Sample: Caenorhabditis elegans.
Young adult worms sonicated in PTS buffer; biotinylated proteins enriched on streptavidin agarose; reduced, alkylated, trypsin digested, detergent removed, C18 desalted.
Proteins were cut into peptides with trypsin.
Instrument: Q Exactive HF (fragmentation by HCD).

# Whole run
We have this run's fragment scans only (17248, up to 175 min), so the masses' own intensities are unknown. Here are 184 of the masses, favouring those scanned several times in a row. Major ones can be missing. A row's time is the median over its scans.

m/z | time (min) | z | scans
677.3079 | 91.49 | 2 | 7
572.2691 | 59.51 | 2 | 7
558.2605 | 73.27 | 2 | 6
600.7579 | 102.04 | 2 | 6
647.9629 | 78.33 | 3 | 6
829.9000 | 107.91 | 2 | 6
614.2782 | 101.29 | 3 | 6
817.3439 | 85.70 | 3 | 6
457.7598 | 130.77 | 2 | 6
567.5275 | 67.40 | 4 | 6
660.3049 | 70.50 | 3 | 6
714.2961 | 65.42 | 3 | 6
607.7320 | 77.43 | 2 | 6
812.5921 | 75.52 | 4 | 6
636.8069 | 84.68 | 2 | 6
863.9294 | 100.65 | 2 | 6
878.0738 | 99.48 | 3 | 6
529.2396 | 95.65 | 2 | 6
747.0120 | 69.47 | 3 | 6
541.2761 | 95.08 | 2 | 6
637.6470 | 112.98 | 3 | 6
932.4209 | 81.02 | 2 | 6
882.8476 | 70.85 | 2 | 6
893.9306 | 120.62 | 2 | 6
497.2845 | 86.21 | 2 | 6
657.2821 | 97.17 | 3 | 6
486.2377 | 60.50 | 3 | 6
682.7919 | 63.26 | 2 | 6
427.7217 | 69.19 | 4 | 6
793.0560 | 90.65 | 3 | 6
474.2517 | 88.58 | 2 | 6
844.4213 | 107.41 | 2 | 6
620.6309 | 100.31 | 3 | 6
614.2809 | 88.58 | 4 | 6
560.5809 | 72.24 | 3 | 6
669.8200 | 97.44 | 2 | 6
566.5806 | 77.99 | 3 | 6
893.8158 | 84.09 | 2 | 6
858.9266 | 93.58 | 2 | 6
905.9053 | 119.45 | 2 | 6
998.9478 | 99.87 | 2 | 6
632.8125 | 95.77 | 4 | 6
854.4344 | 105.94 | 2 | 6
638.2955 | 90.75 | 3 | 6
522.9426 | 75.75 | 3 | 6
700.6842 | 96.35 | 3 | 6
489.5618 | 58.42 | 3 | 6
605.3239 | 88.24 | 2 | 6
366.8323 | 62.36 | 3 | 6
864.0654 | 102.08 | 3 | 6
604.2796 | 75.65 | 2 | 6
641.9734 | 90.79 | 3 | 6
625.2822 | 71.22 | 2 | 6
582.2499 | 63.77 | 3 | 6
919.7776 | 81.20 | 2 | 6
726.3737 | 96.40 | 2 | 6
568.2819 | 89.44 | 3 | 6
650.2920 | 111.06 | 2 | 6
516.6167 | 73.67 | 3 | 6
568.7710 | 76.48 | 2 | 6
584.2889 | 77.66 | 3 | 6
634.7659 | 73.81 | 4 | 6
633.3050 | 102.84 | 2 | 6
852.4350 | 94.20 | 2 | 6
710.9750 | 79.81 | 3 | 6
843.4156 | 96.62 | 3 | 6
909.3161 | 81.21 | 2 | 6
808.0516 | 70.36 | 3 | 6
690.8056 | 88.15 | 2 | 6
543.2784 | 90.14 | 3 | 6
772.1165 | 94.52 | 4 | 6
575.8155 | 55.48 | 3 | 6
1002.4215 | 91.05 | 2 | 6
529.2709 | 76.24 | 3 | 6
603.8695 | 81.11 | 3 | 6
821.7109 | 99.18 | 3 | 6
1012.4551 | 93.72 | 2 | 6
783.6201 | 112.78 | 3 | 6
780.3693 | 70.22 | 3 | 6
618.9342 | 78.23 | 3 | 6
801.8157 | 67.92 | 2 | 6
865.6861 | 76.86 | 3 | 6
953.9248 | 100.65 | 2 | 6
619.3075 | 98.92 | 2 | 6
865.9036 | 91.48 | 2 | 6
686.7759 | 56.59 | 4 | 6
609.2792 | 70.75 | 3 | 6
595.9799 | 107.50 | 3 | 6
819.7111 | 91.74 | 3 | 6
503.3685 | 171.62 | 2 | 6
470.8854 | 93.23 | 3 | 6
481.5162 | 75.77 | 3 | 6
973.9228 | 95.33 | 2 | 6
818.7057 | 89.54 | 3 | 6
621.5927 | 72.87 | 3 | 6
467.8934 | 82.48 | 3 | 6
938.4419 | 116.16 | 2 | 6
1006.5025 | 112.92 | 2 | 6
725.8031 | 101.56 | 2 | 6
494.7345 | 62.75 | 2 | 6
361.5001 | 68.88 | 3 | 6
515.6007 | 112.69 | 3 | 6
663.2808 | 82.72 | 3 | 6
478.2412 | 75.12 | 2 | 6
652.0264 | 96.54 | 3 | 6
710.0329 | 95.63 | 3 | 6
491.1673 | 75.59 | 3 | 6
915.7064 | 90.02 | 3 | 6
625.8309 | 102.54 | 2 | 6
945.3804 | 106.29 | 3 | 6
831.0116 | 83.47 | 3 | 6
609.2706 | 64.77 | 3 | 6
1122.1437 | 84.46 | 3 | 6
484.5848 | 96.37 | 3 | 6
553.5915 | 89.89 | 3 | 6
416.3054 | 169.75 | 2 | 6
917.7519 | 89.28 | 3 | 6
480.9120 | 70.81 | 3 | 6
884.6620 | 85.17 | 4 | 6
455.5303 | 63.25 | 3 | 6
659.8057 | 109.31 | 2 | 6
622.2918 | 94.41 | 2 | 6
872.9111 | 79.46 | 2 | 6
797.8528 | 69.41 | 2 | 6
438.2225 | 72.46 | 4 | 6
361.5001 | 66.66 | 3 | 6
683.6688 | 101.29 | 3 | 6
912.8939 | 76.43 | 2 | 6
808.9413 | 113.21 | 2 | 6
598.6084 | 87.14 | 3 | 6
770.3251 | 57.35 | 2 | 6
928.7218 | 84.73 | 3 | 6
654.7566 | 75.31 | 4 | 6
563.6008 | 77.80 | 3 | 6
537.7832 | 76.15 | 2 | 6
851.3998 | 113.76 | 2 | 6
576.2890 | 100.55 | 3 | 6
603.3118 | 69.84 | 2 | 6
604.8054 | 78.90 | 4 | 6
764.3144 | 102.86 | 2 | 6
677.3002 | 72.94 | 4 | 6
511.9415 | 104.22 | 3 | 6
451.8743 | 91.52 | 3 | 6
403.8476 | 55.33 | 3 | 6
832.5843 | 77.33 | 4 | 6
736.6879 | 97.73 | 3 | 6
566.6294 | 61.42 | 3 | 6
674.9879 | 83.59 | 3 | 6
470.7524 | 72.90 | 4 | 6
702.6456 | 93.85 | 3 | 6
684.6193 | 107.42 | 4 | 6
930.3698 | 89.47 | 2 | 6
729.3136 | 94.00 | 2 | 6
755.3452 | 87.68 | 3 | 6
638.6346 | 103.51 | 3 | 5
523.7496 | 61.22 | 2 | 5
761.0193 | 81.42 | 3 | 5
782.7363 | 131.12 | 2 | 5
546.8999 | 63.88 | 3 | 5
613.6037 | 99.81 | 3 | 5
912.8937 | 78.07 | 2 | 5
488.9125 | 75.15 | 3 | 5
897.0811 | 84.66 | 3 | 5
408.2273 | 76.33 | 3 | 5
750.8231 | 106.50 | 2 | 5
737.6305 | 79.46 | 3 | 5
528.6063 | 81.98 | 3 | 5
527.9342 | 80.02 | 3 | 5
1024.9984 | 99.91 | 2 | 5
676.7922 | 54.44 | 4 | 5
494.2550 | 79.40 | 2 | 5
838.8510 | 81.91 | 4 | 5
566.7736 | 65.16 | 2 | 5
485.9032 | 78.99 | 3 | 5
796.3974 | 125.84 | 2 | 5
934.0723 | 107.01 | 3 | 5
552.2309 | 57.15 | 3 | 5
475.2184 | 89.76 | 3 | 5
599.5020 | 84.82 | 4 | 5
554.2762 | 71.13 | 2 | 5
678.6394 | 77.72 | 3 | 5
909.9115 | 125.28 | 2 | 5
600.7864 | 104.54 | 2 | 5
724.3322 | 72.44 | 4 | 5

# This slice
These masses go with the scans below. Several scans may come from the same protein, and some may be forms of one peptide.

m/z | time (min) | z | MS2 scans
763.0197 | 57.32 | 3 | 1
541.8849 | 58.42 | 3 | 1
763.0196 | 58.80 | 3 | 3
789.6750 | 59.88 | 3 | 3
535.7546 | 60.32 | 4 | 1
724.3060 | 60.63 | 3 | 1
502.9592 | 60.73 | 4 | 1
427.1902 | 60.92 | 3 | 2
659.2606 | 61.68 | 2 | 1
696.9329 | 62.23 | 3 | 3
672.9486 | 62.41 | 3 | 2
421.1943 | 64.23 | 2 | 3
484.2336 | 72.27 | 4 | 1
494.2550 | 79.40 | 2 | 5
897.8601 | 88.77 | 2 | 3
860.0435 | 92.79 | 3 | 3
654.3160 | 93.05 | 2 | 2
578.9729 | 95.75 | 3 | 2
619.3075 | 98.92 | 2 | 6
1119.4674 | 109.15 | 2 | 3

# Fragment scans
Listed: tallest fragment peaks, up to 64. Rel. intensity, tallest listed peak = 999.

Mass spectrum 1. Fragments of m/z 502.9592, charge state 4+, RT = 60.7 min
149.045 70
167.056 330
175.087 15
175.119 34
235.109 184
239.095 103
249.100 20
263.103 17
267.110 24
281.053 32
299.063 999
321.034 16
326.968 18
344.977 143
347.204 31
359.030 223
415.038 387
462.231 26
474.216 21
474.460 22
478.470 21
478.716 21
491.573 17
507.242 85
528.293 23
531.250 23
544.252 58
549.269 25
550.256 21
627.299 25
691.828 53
Top hit: DFEHENVRS(+79.97)EHSDATR
Assignment confidence: 65%
Alternatives: DFEHENVRSEHS(+79.97)DATR 20%
The fragments leave the site open.
Source protein: RAVE complex protein Rav1 C-terminal domain-containing protein (rbc-1, A0A4V0IKJ4)
Assignments for the leading candidate: 175.119 y1 | 347.204 y3 | 462.231 y4 | 549.269 y5 | 263.103 b2 | 531.250 y5-H2O | 627.299 y11-H3PO4 2+ | 691.828 y12-H3PO4 2+ | 235.109 a2 | 478.470 precursor-H3PO4 4+

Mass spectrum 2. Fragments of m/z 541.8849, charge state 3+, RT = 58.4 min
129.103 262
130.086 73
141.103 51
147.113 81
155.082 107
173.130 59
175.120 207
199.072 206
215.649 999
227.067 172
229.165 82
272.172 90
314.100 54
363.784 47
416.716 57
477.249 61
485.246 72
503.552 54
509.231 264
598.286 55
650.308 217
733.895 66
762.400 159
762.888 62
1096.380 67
Top hit: (+42.01)-S(+79.97)DSENHAESDVRR
Assignment confidence: 98%
Source protein: DNA polymerase (pola-1, C7IVS4)
Assignments: 175.120 y1 | 215.649 y3 2+ | 416.716 y7 2+ | 485.246 y8 2+ | 650.308 y11 2+ | 227.067 b2-H3PO4 | 314.100 b3-H3PO4 | 1096.380 b10-H3PO4 | 509.231 precursor-H3PO4 3+

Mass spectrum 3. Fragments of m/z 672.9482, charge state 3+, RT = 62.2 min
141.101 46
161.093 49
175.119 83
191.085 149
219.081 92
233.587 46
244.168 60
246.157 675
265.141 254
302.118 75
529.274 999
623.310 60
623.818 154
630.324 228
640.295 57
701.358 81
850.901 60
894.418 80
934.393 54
Top hit: MSTVDREDS(+79.97)TNATPADAR
Assignment confidence: 55%
Alternatives: MSTVDREDST(+79.97)NATPADAR 30%; MST(+79.97)VDREDSTNATPADAR 5%
The fragments leave the site open.
Source protein: RAVE complex protein Rav1 C-terminal domain-containing protein (rbc-1, A0A4V0IKJ4)
Assignments for the leading candidate: 175.119 y1 | 246.157 y2 | 529.274 y5 | 265.141 y5 2+ | 630.324 y6 | 701.358 y7 | 219.081 b2 | 934.393 b8 | 850.901 y16-H3PO4 2+ | 894.418 y17-H3PO4 2+ | 302.118 b3-H2O | 191.085 a2 | 640.295 precursor-H3PO4 3+

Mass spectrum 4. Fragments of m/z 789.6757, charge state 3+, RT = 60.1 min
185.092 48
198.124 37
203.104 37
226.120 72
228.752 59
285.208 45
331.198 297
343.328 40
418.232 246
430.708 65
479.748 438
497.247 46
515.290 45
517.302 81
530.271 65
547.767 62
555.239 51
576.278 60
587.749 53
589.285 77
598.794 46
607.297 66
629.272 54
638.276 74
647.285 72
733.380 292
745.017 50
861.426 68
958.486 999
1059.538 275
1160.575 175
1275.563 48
Top hit: KRTES(+79.97)EAS(+79.97)GTTTPQSEVSPSK
Assignment confidence: 45%
Alternatives: KRT(+79.97)ESEAS(+79.97)GTTTPQSEVSPSK 15%; KRT(+79.97)ES(+79.97)EASGTTTPQSEVSPSK 10%; KRTES(+79.97)EASGT(+79.97)TTPQSEVSPSK 10%; another sequence or form 20%
The fragments leave the site open.
Source protein: SAP domain-containing protein (acin-1, P91156), if the peptide is right
Assignments for the leading candidate: 331.198 y3 | 418.232 y4 | 517.302 y5 | 733.380 y7 | 861.426 y8 | 958.486 y9 | 479.748 y9 2+ | 1059.538 y10 | 530.271 y10 2+ | 1160.575 y11 | 285.208 b2 | 515.290 b4 | 555.239 b10-H3PO4 2+ | 185.092 int SP | 198.124 int PQ-CO | 203.104 int TT | 226.120 int PQ

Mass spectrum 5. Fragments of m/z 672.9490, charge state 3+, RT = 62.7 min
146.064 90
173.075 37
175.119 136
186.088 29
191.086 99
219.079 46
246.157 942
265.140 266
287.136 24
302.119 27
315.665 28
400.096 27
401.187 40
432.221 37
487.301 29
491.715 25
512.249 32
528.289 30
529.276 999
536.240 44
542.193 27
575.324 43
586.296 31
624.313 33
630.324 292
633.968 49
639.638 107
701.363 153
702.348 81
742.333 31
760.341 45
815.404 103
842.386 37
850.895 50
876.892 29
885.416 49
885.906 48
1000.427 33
Top hit: MST(+79.97)VDREDSTNATPADAR
Assignment confidence: 80%
Alternatives: MSTVDREDS(+79.97)TNATPADAR 15%
The fragments leave the site open.
Source protein: RAVE complex protein Rav1 C-terminal domain-containing protein (rbc-1, A0A4V0IKJ4)
Assignments for the leading candidate: 175.119 y1 | 246.157 y2 | 432.221 y4 | 529.276 y5 | 265.140 y5 2+ | 630.324 y6 | 315.665 y6 2+ | 701.363 y7 | 815.404 y8 | 219.079 b2 | 400.096 b3 | 512.249 y5-NH3 | 850.895 y16-H3PO4 2+ | 302.119 b3-H3PO4 | 401.187 b4-H3PO4 | 542.193 b9-H2O 2+ | 191.086 a2 | 186.088 int NA | 287.136 int TNA

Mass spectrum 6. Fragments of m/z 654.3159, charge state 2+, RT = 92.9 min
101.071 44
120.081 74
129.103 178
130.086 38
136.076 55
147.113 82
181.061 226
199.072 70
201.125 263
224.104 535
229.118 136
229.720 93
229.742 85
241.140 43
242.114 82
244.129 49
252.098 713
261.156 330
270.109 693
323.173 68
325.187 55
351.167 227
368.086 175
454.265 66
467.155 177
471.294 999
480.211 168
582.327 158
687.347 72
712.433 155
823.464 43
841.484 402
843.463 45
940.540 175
Top hit: (+42.01)-SS(+79.97)AVELQPLNK
Assignment confidence: 75%
Alternatives: (+42.01)-S(+79.97)SAVELQPLNK 20%
The fragments leave the site open.
Source protein: Equilibrative nucleoside transporter 1 (ent-1, G5EDJ3)
Assignments for the leading candidate: 147.113 y1 | 261.156 y2 | 471.294 y4 | 712.433 y6 | 841.484 y7 | 940.540 y8 | 368.086 b3 | 467.155 b4 | 129.103 y1-H2O | 130.086 y1-NH3 | 244.129 y2-NH3 | 454.265 y4-NH3 | 582.327 y5-NH3 | 823.464 y7-H2O | 199.072 b2-H3PO4 | 270.109 b3-H3PO4 | 201.125 int VE-CO | 229.118 int VE | 325.187 int PLN | 101.071 immonium Q

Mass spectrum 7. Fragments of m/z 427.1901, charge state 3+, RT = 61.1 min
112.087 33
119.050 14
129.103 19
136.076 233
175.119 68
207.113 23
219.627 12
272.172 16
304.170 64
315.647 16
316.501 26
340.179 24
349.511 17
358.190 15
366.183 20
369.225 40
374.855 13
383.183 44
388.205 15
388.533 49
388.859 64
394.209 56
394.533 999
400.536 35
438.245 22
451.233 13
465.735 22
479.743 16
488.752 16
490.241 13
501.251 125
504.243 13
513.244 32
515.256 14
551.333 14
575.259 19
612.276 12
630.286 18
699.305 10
Top hit: YAS(+79.97)RDRFER
Assignment confidence: 30%
Alternatives: another sequence or form 70%
Source protein: Patterned Expression Site (pes-8, A0A4V0INE6), if the peptide is right
Assignments: 175.119 y1 | 451.233 y3 | 304.170 y4 2+ | 575.259 b5-H3PO4 | 366.183 b6-H3PO4 2+ | 504.243 b8-H3PO4 2+ | 207.113 a2 | 394.533 precursor-H3PO4 3+ | 112.087 immonium R-NH3 | 136.076 immonium Y

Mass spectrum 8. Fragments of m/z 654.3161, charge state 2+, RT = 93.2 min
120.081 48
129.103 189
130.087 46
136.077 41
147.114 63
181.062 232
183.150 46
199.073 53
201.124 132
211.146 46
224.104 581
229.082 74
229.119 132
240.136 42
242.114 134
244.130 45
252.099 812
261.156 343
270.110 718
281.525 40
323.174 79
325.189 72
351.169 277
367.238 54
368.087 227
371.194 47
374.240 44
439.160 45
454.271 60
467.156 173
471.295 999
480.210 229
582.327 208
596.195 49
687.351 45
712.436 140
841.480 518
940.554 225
Top hit: (+42.01)-SS(+79.97)AVELQPLNK
Assignment confidence: 75%
Alternatives: (+42.01)-S(+79.97)SAVELQPLNK 25%
The fragments leave the site open.
Source protein: Equilibrative nucleoside transporter 1 (ent-1, G5EDJ3)
Assignments for the leading candidate: 147.114 y1 | 261.156 y2 | 374.240 y3 | 471.295 y4 | 712.436 y6 | 841.480 y7 | 940.554 y8 | 368.087 b3 | 467.156 b4 | 596.195 b5 | 129.103 y1-H2O | 130.087 y1-NH3 | 244.130 y2-NH3 | 454.271 y4-NH3 | 582.327 y5-NH3 | 199.073 b2-H3PO4 | 270.110 b3-H3PO4 | 439.160 a4 | 183.150 int PL-CO | 201.124 int VE-CO | 211.146 int PL | 229.119 int VE | 325.189 int PLN | 371.194 int ELQ

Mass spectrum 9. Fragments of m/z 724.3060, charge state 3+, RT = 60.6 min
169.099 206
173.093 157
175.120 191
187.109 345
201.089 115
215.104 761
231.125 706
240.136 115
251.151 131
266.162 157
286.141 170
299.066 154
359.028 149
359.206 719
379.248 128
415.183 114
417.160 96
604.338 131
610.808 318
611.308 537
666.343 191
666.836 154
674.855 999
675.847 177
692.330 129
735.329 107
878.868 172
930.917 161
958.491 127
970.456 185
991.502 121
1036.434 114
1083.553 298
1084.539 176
Top hit: VDAETAQESDS(+79.97)PQEAEKEK
Assignment confidence: 70%
Alternatives: VDAETAQES(+79.97)DSPQEAEKEK 15%; another sequence or form 15%
The fragments leave the site open.
Source protein: SAP domain-containing protein (acin-1, P91156)
Assignments for the leading candidate: 604.338 y5 | 958.491 y8 | 878.868 y15 2+ | 1036.434 y18 2+ | 215.104 b2 | 286.141 b3 | 415.183 b4 | 187.109 a2

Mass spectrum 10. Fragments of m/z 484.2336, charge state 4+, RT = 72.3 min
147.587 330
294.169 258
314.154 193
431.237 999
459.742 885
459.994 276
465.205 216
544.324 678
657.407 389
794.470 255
Top hit: RHS(+79.97)GDQEHLHLLQQR
Assignment confidence: 90%
Source protein: RAVE complex protein Rav1 C-terminal domain-containing protein (rbc-1, A0A4V0IKJ4)
Assignments: 431.237 y3 | 544.324 y4 | 657.407 y5 | 794.470 y6 | 294.169 b2 | 147.587 b2 2+ | 465.205 b8-H3PO4 2+ | 459.742 precursor-H3PO4 4+ | 459.994 precursor-H3PO4 4+ isotope

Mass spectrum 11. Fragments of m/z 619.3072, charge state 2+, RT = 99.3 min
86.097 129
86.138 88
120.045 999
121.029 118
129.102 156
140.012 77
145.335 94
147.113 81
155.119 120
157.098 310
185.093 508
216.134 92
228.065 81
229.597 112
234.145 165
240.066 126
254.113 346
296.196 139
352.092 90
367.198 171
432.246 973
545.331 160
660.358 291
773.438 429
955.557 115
Top hit: SPS(+79.97)LLDIPTSK
Assignment confidence: 95%
Source protein: RAVE complex protein Rav1 C-terminal domain-containing protein (rbc-1, A0A4V0IKJ4)
Assignments: 147.113 y1 | 234.145 y2 | 432.246 y4 | 545.331 y5 | 660.358 y6 | 773.438 y7 | 185.093 b2 | 352.092 b3 | 129.102 y1-H2O | 216.134 y2-H2O | 955.557 y9-H3PO4 | 254.113 b3-H3PO4 | 367.198 b4-H3PO4 | 157.098 a2 | 86.097 immonium L/I

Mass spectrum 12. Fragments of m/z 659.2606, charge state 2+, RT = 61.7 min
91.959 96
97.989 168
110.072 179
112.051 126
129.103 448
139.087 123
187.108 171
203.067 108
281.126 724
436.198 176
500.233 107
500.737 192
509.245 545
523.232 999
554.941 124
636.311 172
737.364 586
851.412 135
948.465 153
Top hit: SDS(+79.97)PNTISTC(+57.02)R
Assignment confidence: 99%
Source protein: Fibronectin type-III domain-containing protein (C53A5.13, O62118)
Assignments: 436.198 y3 | 523.232 y4 | 636.311 y5 | 737.364 y6 | 851.412 y7 | 948.465 y8 | 203.067 b2 | 509.245 y9-H3PO4 2+

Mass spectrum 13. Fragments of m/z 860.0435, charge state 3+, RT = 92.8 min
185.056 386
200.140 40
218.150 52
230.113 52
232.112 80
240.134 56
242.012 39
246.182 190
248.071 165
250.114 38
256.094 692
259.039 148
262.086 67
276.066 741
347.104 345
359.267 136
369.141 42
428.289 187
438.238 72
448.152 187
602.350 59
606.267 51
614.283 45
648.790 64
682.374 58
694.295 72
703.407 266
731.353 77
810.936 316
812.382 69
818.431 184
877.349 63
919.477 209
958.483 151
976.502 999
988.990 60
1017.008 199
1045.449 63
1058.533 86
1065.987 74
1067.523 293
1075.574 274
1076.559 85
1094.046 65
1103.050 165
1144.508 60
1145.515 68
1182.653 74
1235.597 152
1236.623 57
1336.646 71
Top hit: DC(+57.02)ATGTDRVS(+79.97)VTC(+57.02)VGTDTQDIVK
Assignment confidence: 95%
Source protein: Patterned Expression Site (pes-8, A0A4V0INE6)
Assignments: 246.182 y2 | 359.267 y3 | 602.350 y5 | 703.407 y6 | 818.431 y7 | 919.477 y8 | 976.502 y9 | 1075.574 y10 | 1235.597 y11 | 1336.646 y12 | 1065.987 y19 2+ | 276.066 b2 | 347.104 b3 | 448.152 b4 | 877.349 b8 | 958.483 y9-H2O | 1058.533 y10-NH3 | 1017.008 y19-H3PO4 2+ | 1067.523 y20-H3PO4 2+ | 1103.050 y21-H3PO4 2+ | 1045.449 b10-H3PO4 | 1144.508 b11-H3PO4 | 248.071 a2 | 230.113 int TQ | 262.086 int TC(+57.02) | 1145.515 b11-H3PO4 isotope

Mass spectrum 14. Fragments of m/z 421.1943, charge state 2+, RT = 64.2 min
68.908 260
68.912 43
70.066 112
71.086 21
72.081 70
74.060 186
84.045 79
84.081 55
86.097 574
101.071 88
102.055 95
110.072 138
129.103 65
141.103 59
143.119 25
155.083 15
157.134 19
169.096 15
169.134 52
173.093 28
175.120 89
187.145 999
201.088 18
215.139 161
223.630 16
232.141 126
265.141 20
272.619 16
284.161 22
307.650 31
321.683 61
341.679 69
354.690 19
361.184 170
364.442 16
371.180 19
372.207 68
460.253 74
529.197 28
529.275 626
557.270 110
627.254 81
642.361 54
Top hit: TLS(+79.97)VEGR
Assignment confidence: 99%
Source protein: sphinganine-1-phosphate aldolase (spl-3, Q966E7)
Assignments: 175.120 y1 | 232.141 y2 | 361.184 y3 | 460.253 y4 | 627.254 y5 | 215.139 b2 | 529.275 y5-H3PO4 | 265.141 y5-H3PO4 2+ | 642.361 y6-H3PO4 | 321.683 y6-H3PO4 2+ | 284.161 b3-H3PO4 | 74.060 a1 | 187.145 a2 | 372.207 precursor-H3PO4 2+ | 72.081 immonium V | 84.045 immonium E-H2O | 86.097 immonium L/I | 102.055 immonium E

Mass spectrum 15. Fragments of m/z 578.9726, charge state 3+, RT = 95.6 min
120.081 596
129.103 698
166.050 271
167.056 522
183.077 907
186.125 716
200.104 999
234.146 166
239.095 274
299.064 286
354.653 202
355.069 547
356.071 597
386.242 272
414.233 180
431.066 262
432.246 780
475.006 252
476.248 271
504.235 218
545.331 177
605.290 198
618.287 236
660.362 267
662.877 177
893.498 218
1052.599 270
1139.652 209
Compared with scan 11, this peptide measures about 497.30 Da heavier. The peaks in common include that scan's y2, y4, y5 and y6.
Top hit: AQIGKS(+79.97)PSLLDIPTSK
Assignment confidence: 50%
Alternatives: AQIGKSPS(+79.97)LLDIPTSK 40%
The fragments leave the site open.
Source protein: RAVE complex protein Rav1 C-terminal domain-containing protein (rbc-1, A0A4V0IKJ4)
Assignments for the leading candidate: 234.146 y2 | 432.246 y4 | 545.331 y5 | 660.362 y6 | 200.104 b2 | 129.103 y1-H2O | 414.233 y4-H2O | 1052.599 y10-H2O | 662.877 y13-H3PO4 2+ | 183.077 b2-NH3

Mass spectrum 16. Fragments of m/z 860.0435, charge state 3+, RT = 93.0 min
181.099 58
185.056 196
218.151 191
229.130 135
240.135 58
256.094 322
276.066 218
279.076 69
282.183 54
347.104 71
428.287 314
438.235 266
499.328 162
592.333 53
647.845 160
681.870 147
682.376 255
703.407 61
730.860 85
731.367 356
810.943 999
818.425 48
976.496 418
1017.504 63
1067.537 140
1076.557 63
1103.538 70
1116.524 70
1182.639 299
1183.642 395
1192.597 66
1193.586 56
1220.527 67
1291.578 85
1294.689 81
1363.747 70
Top hit: DC(+57.02)ATGTDRVS(+79.97)VTC(+57.02)VGTDTQDIVK
Assignment confidence: 25%
Alternatives: DC(+57.02)ATGTDRVSVT(+79.97)C(+57.02)VGTDTQDIVK 15%; DC(+57.02)ATGT(+79.97)DRVSVTC(+57.02)VGTDTQDIVK 10%; DC(+57.02)AT(+79.97)GTDRVSVTC(+57.02)VGTDTQDIVK 5%; another sequence or form 45%
The fragments leave the site open.
Source protein: Patterned Expression Site (pes-8, A0A4V0INE6), if the peptide is right
Assignments for the leading candidate: 703.407 y6 | 818.425 y7 | 976.496 y9 | 1116.524 y20 2+ | 276.066 b2 | 347.104 b3 | 1067.537 y20-H3PO4 2+

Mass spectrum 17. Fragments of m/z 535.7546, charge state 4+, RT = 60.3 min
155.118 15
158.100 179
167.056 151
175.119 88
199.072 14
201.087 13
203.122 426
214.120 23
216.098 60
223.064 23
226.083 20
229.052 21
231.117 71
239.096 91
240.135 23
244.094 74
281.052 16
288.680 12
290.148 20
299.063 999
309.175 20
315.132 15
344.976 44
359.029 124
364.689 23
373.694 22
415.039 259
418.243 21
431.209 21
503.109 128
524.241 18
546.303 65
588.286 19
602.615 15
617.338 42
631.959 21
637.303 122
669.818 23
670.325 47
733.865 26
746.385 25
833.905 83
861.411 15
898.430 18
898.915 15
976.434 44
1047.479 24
Top hit: no peptide assigned

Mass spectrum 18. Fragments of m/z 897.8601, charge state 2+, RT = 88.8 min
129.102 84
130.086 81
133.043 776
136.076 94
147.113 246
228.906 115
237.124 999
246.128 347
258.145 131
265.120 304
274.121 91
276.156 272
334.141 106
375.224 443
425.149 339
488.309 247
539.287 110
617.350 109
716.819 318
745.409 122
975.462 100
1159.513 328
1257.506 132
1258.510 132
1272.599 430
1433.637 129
Top hit: TYC(+57.02)LS(+79.97)DDDQEIVEK
Assignment confidence: 99%
Source protein: Patterned Expression Site (pes-8, A0A4V0INE6)
Assignments: 147.113 y1 | 276.156 y2 | 375.224 y3 | 488.309 y4 | 617.350 y5 | 745.409 y6 | 975.462 y8 | 265.120 b2 | 425.149 b3 | 129.102 y1-H2O | 130.086 y1-NH3 | 258.145 y2-H2O | 1159.513 y10-H3PO4 | 1272.599 y11-H3PO4 | 716.819 y12-H3PO4 2+ | 237.124 a2 | 246.128 int C(+57.02)L-CO | 274.121 int C(+57.02)L | 133.043 immonium C(cam) | 136.076 immonium Y

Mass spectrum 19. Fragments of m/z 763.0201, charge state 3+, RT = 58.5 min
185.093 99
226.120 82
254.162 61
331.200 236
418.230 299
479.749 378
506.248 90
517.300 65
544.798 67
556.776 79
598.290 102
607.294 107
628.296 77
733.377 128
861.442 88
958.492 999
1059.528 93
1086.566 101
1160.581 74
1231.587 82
Top hit: KRTESEAS(+79.97)GTTTPQSEVSPSK
Assignment confidence: 30%
Alternatives: KRTES(+79.97)EASGTTTPQSEVSPSK 30%; KRT(+79.97)ESEASGTTTPQSEVSPSK 15%; KRTESEASGT(+79.97)TTPQSEVSPSK 10%; another sequence or form 15%
The fragments leave the site open.
Source protein: SAP domain-containing protein (acin-1, P91156)
Assignments for the leading candidate: 331.200 y3 | 418.230 y4 | 517.300 y5 | 733.377 y7 | 861.442 y8 | 958.492 y9 | 479.749 y9 2+ | 1059.528 y10 | 1160.581 y11 | 1231.587 b12-H3PO4 | 185.093 int SP | 226.120 int PQ | 628.296 int PQSEVS

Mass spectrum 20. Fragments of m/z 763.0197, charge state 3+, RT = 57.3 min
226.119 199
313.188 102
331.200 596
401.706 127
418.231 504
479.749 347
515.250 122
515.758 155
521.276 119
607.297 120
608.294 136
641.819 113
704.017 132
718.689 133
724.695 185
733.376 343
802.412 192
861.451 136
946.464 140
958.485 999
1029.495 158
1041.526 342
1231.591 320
Top hit: KRTESEASGTTT(+79.97)PQSEVSPSK
Assignment confidence: 45%
Alternatives: KRTESEASGT(+79.97)TTPQSEVSPSK 25%; KRTESEAS(+79.97)GTTTPQSEVSPSK 10%; KRTESEASGTT(+79.97)TPQSEVSPSK 5%; another sequence or form 15%
The fragments leave the site open.
Source protein: SAP domain-containing protein (acin-1, P91156)
Assignments for the leading candidate: 331.200 y3 | 418.231 y4 | 733.376 y7 | 958.485 y9 | 479.749 y9 2+ | 802.412 b7 | 401.706 b7 2+ | 946.464 b9 | 313.188 y3-H2O | 1041.526 y10-H3PO4 | 1029.495 b10-H2O | 515.250 b10-H2O 2+ | 1231.591 b12-H3PO4 | 226.119 int PQ

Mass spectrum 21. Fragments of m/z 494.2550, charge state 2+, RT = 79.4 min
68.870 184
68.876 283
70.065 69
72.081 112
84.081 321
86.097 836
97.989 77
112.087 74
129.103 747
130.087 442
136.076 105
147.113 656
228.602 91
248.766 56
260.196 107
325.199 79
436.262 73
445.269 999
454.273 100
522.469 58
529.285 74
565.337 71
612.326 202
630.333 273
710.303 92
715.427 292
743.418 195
Top hit: none found

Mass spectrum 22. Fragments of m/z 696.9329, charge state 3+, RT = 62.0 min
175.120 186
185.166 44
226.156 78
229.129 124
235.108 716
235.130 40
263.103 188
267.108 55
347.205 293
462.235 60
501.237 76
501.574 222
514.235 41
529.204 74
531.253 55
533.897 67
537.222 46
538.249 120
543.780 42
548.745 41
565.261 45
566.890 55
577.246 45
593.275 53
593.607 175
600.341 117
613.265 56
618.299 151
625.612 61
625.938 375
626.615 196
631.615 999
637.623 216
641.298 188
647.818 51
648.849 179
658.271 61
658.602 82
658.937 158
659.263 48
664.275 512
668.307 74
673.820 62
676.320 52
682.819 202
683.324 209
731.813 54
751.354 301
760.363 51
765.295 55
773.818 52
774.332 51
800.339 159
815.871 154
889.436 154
Top hit: DFEHENVRS(+79.97)EHS(+79.97)DATR
Assignment confidence: 99%
Source protein: RAVE complex protein Rav1 C-terminal domain-containing protein (rbc-1, A0A4V0IKJ4)
Assignments: 175.120 y1 | 347.205 y3 | 462.235 y4 | 659.263 y10 2+ | 263.103 b2 | 529.204 b4 | 514.235 b8 2+ | 531.253 y5-H3PO4 | 668.307 y6-H3PO4 | 731.813 y12-H3PO4 2+ | 800.339 y13-H3PO4 2+ | 548.745 b9-H3PO4 2+ | 613.265 b10-H3PO4 2+ | 765.295 b12-H3PO4 2+ | 235.108 a2 | 664.275 precursor-H3PO4 3+ | 537.222 int NVRS(+79.97)

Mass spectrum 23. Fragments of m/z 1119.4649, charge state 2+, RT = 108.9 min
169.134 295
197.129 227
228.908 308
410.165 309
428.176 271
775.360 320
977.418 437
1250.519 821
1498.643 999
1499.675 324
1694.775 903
Top hit: SSTST(+79.97)PVTFC(+57.02)ISDDDLQER
Assignment confidence: 25%
Alternatives: S(+79.97)STSTPVTFC(+57.02)ISDDDLQER 20%; SS(+79.97)TSTPVTFC(+57.02)ISDDDLQER 20%; SST(+79.97)STPVTFC(+57.02)ISDDDLQER 10%; another sequence or form 25%
The fragments leave the site open.
Source protein: RAVE complex protein Rav1 C-terminal domain-containing protein (rbc-1, A0A4V0IKJ4), if the peptide is right
Assignments for the leading candidate: 775.360 y6 | 977.418 y8 | 1250.519 y10 | 1498.643 y12 | 1694.775 y14 | 169.134 int PV-CO | 197.129 int PV

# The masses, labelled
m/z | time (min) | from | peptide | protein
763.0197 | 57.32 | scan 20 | KRTESEASGTTT(+79.97)PQSEVSPSK (site uncertain) | acin-1
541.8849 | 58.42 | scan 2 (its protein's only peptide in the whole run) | (+42.01)-S(+79.97)DSENHAESDVRR | pola-1 (rests on one peptide)
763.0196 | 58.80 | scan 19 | KRTESEAS(+79.97)GTTTPQSEVSPSK (site uncertain) | acin-1
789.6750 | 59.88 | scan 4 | KRTES(+79.97)EAS(+79.97)GTTTPQSEVSPSK (only a guess) | acin-1, if the peptide is right
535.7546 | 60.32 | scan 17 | not assigned | -
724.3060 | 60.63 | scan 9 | VDAETAQESDS(+79.97)PQEAEKEK (site uncertain) | acin-1
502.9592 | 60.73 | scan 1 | DFEHENVRS(+79.97)EHSDATR (site uncertain) | rbc-1
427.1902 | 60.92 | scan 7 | YAS(+79.97)RDRFER (only a guess) | pes-8, if the peptide is right
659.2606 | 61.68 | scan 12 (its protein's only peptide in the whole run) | SDS(+79.97)PNTISTC(+57.02)R | C53A5.13 (rests on one peptide)
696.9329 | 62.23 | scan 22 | DFEHENVRS(+79.97)EHS(+79.97)DATR | rbc-1
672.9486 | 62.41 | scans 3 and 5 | MST(+79.97)VDREDSTNATPADAR (site uncertain) | rbc-1
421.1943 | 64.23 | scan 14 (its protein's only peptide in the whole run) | TLS(+79.97)VEGR | spl-3 (rests on one peptide)
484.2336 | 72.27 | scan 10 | RHS(+79.97)GDQEHLHLLQQR | rbc-1
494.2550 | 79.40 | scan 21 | not assigned | -
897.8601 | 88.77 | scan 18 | TYC(+57.02)LS(+79.97)DDDQEIVEK | pes-8
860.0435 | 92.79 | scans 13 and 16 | DC(+57.02)ATGTDRVS(+79.97)VTC(+57.02)VGTDTQDIVK | pes-8
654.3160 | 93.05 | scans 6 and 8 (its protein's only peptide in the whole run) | (+42.01)-SS(+79.97)AVELQPLNK (site uncertain) | ent-1 (rests on one peptide)
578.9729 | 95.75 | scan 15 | AQIGKS(+79.97)PSLLDIPTSK (site uncertain) | rbc-1
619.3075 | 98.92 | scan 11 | SPS(+79.97)LLDIPTSK | rbc-1
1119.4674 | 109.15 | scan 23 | SSTST(+79.97)PVTFC(+57.02)ISDDDLQER (only a guess) | rbc-1, if the peptide is right

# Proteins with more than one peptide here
- Scans 1, 3, 5, 10, 11, 15 and 22: 5 peptides of RAVE complex protein Rav1 C-terminal domain-containing protein (rbc-1, A0A4V0IKJ4). These scans cover residues 332-347, 435-450, 1063-1077 and 1379-1396 of its 3029 residues. Scan 23 may belong here too.
- Scans 9, 19 and 20: 2 peptides of SAP domain-containing protein (acin-1, P91156). These scans cover residues 79-99 and 174-192 of its 580 residues. Scan 4 may belong here too.
- Scans 13 and 18: 2 peptides of Patterned Expression Site (pes-8, A0A4V0INE6). These scans cover residues 270-292 and 408-421 of its 464 residues. Scans 7 and 16 may belong here too.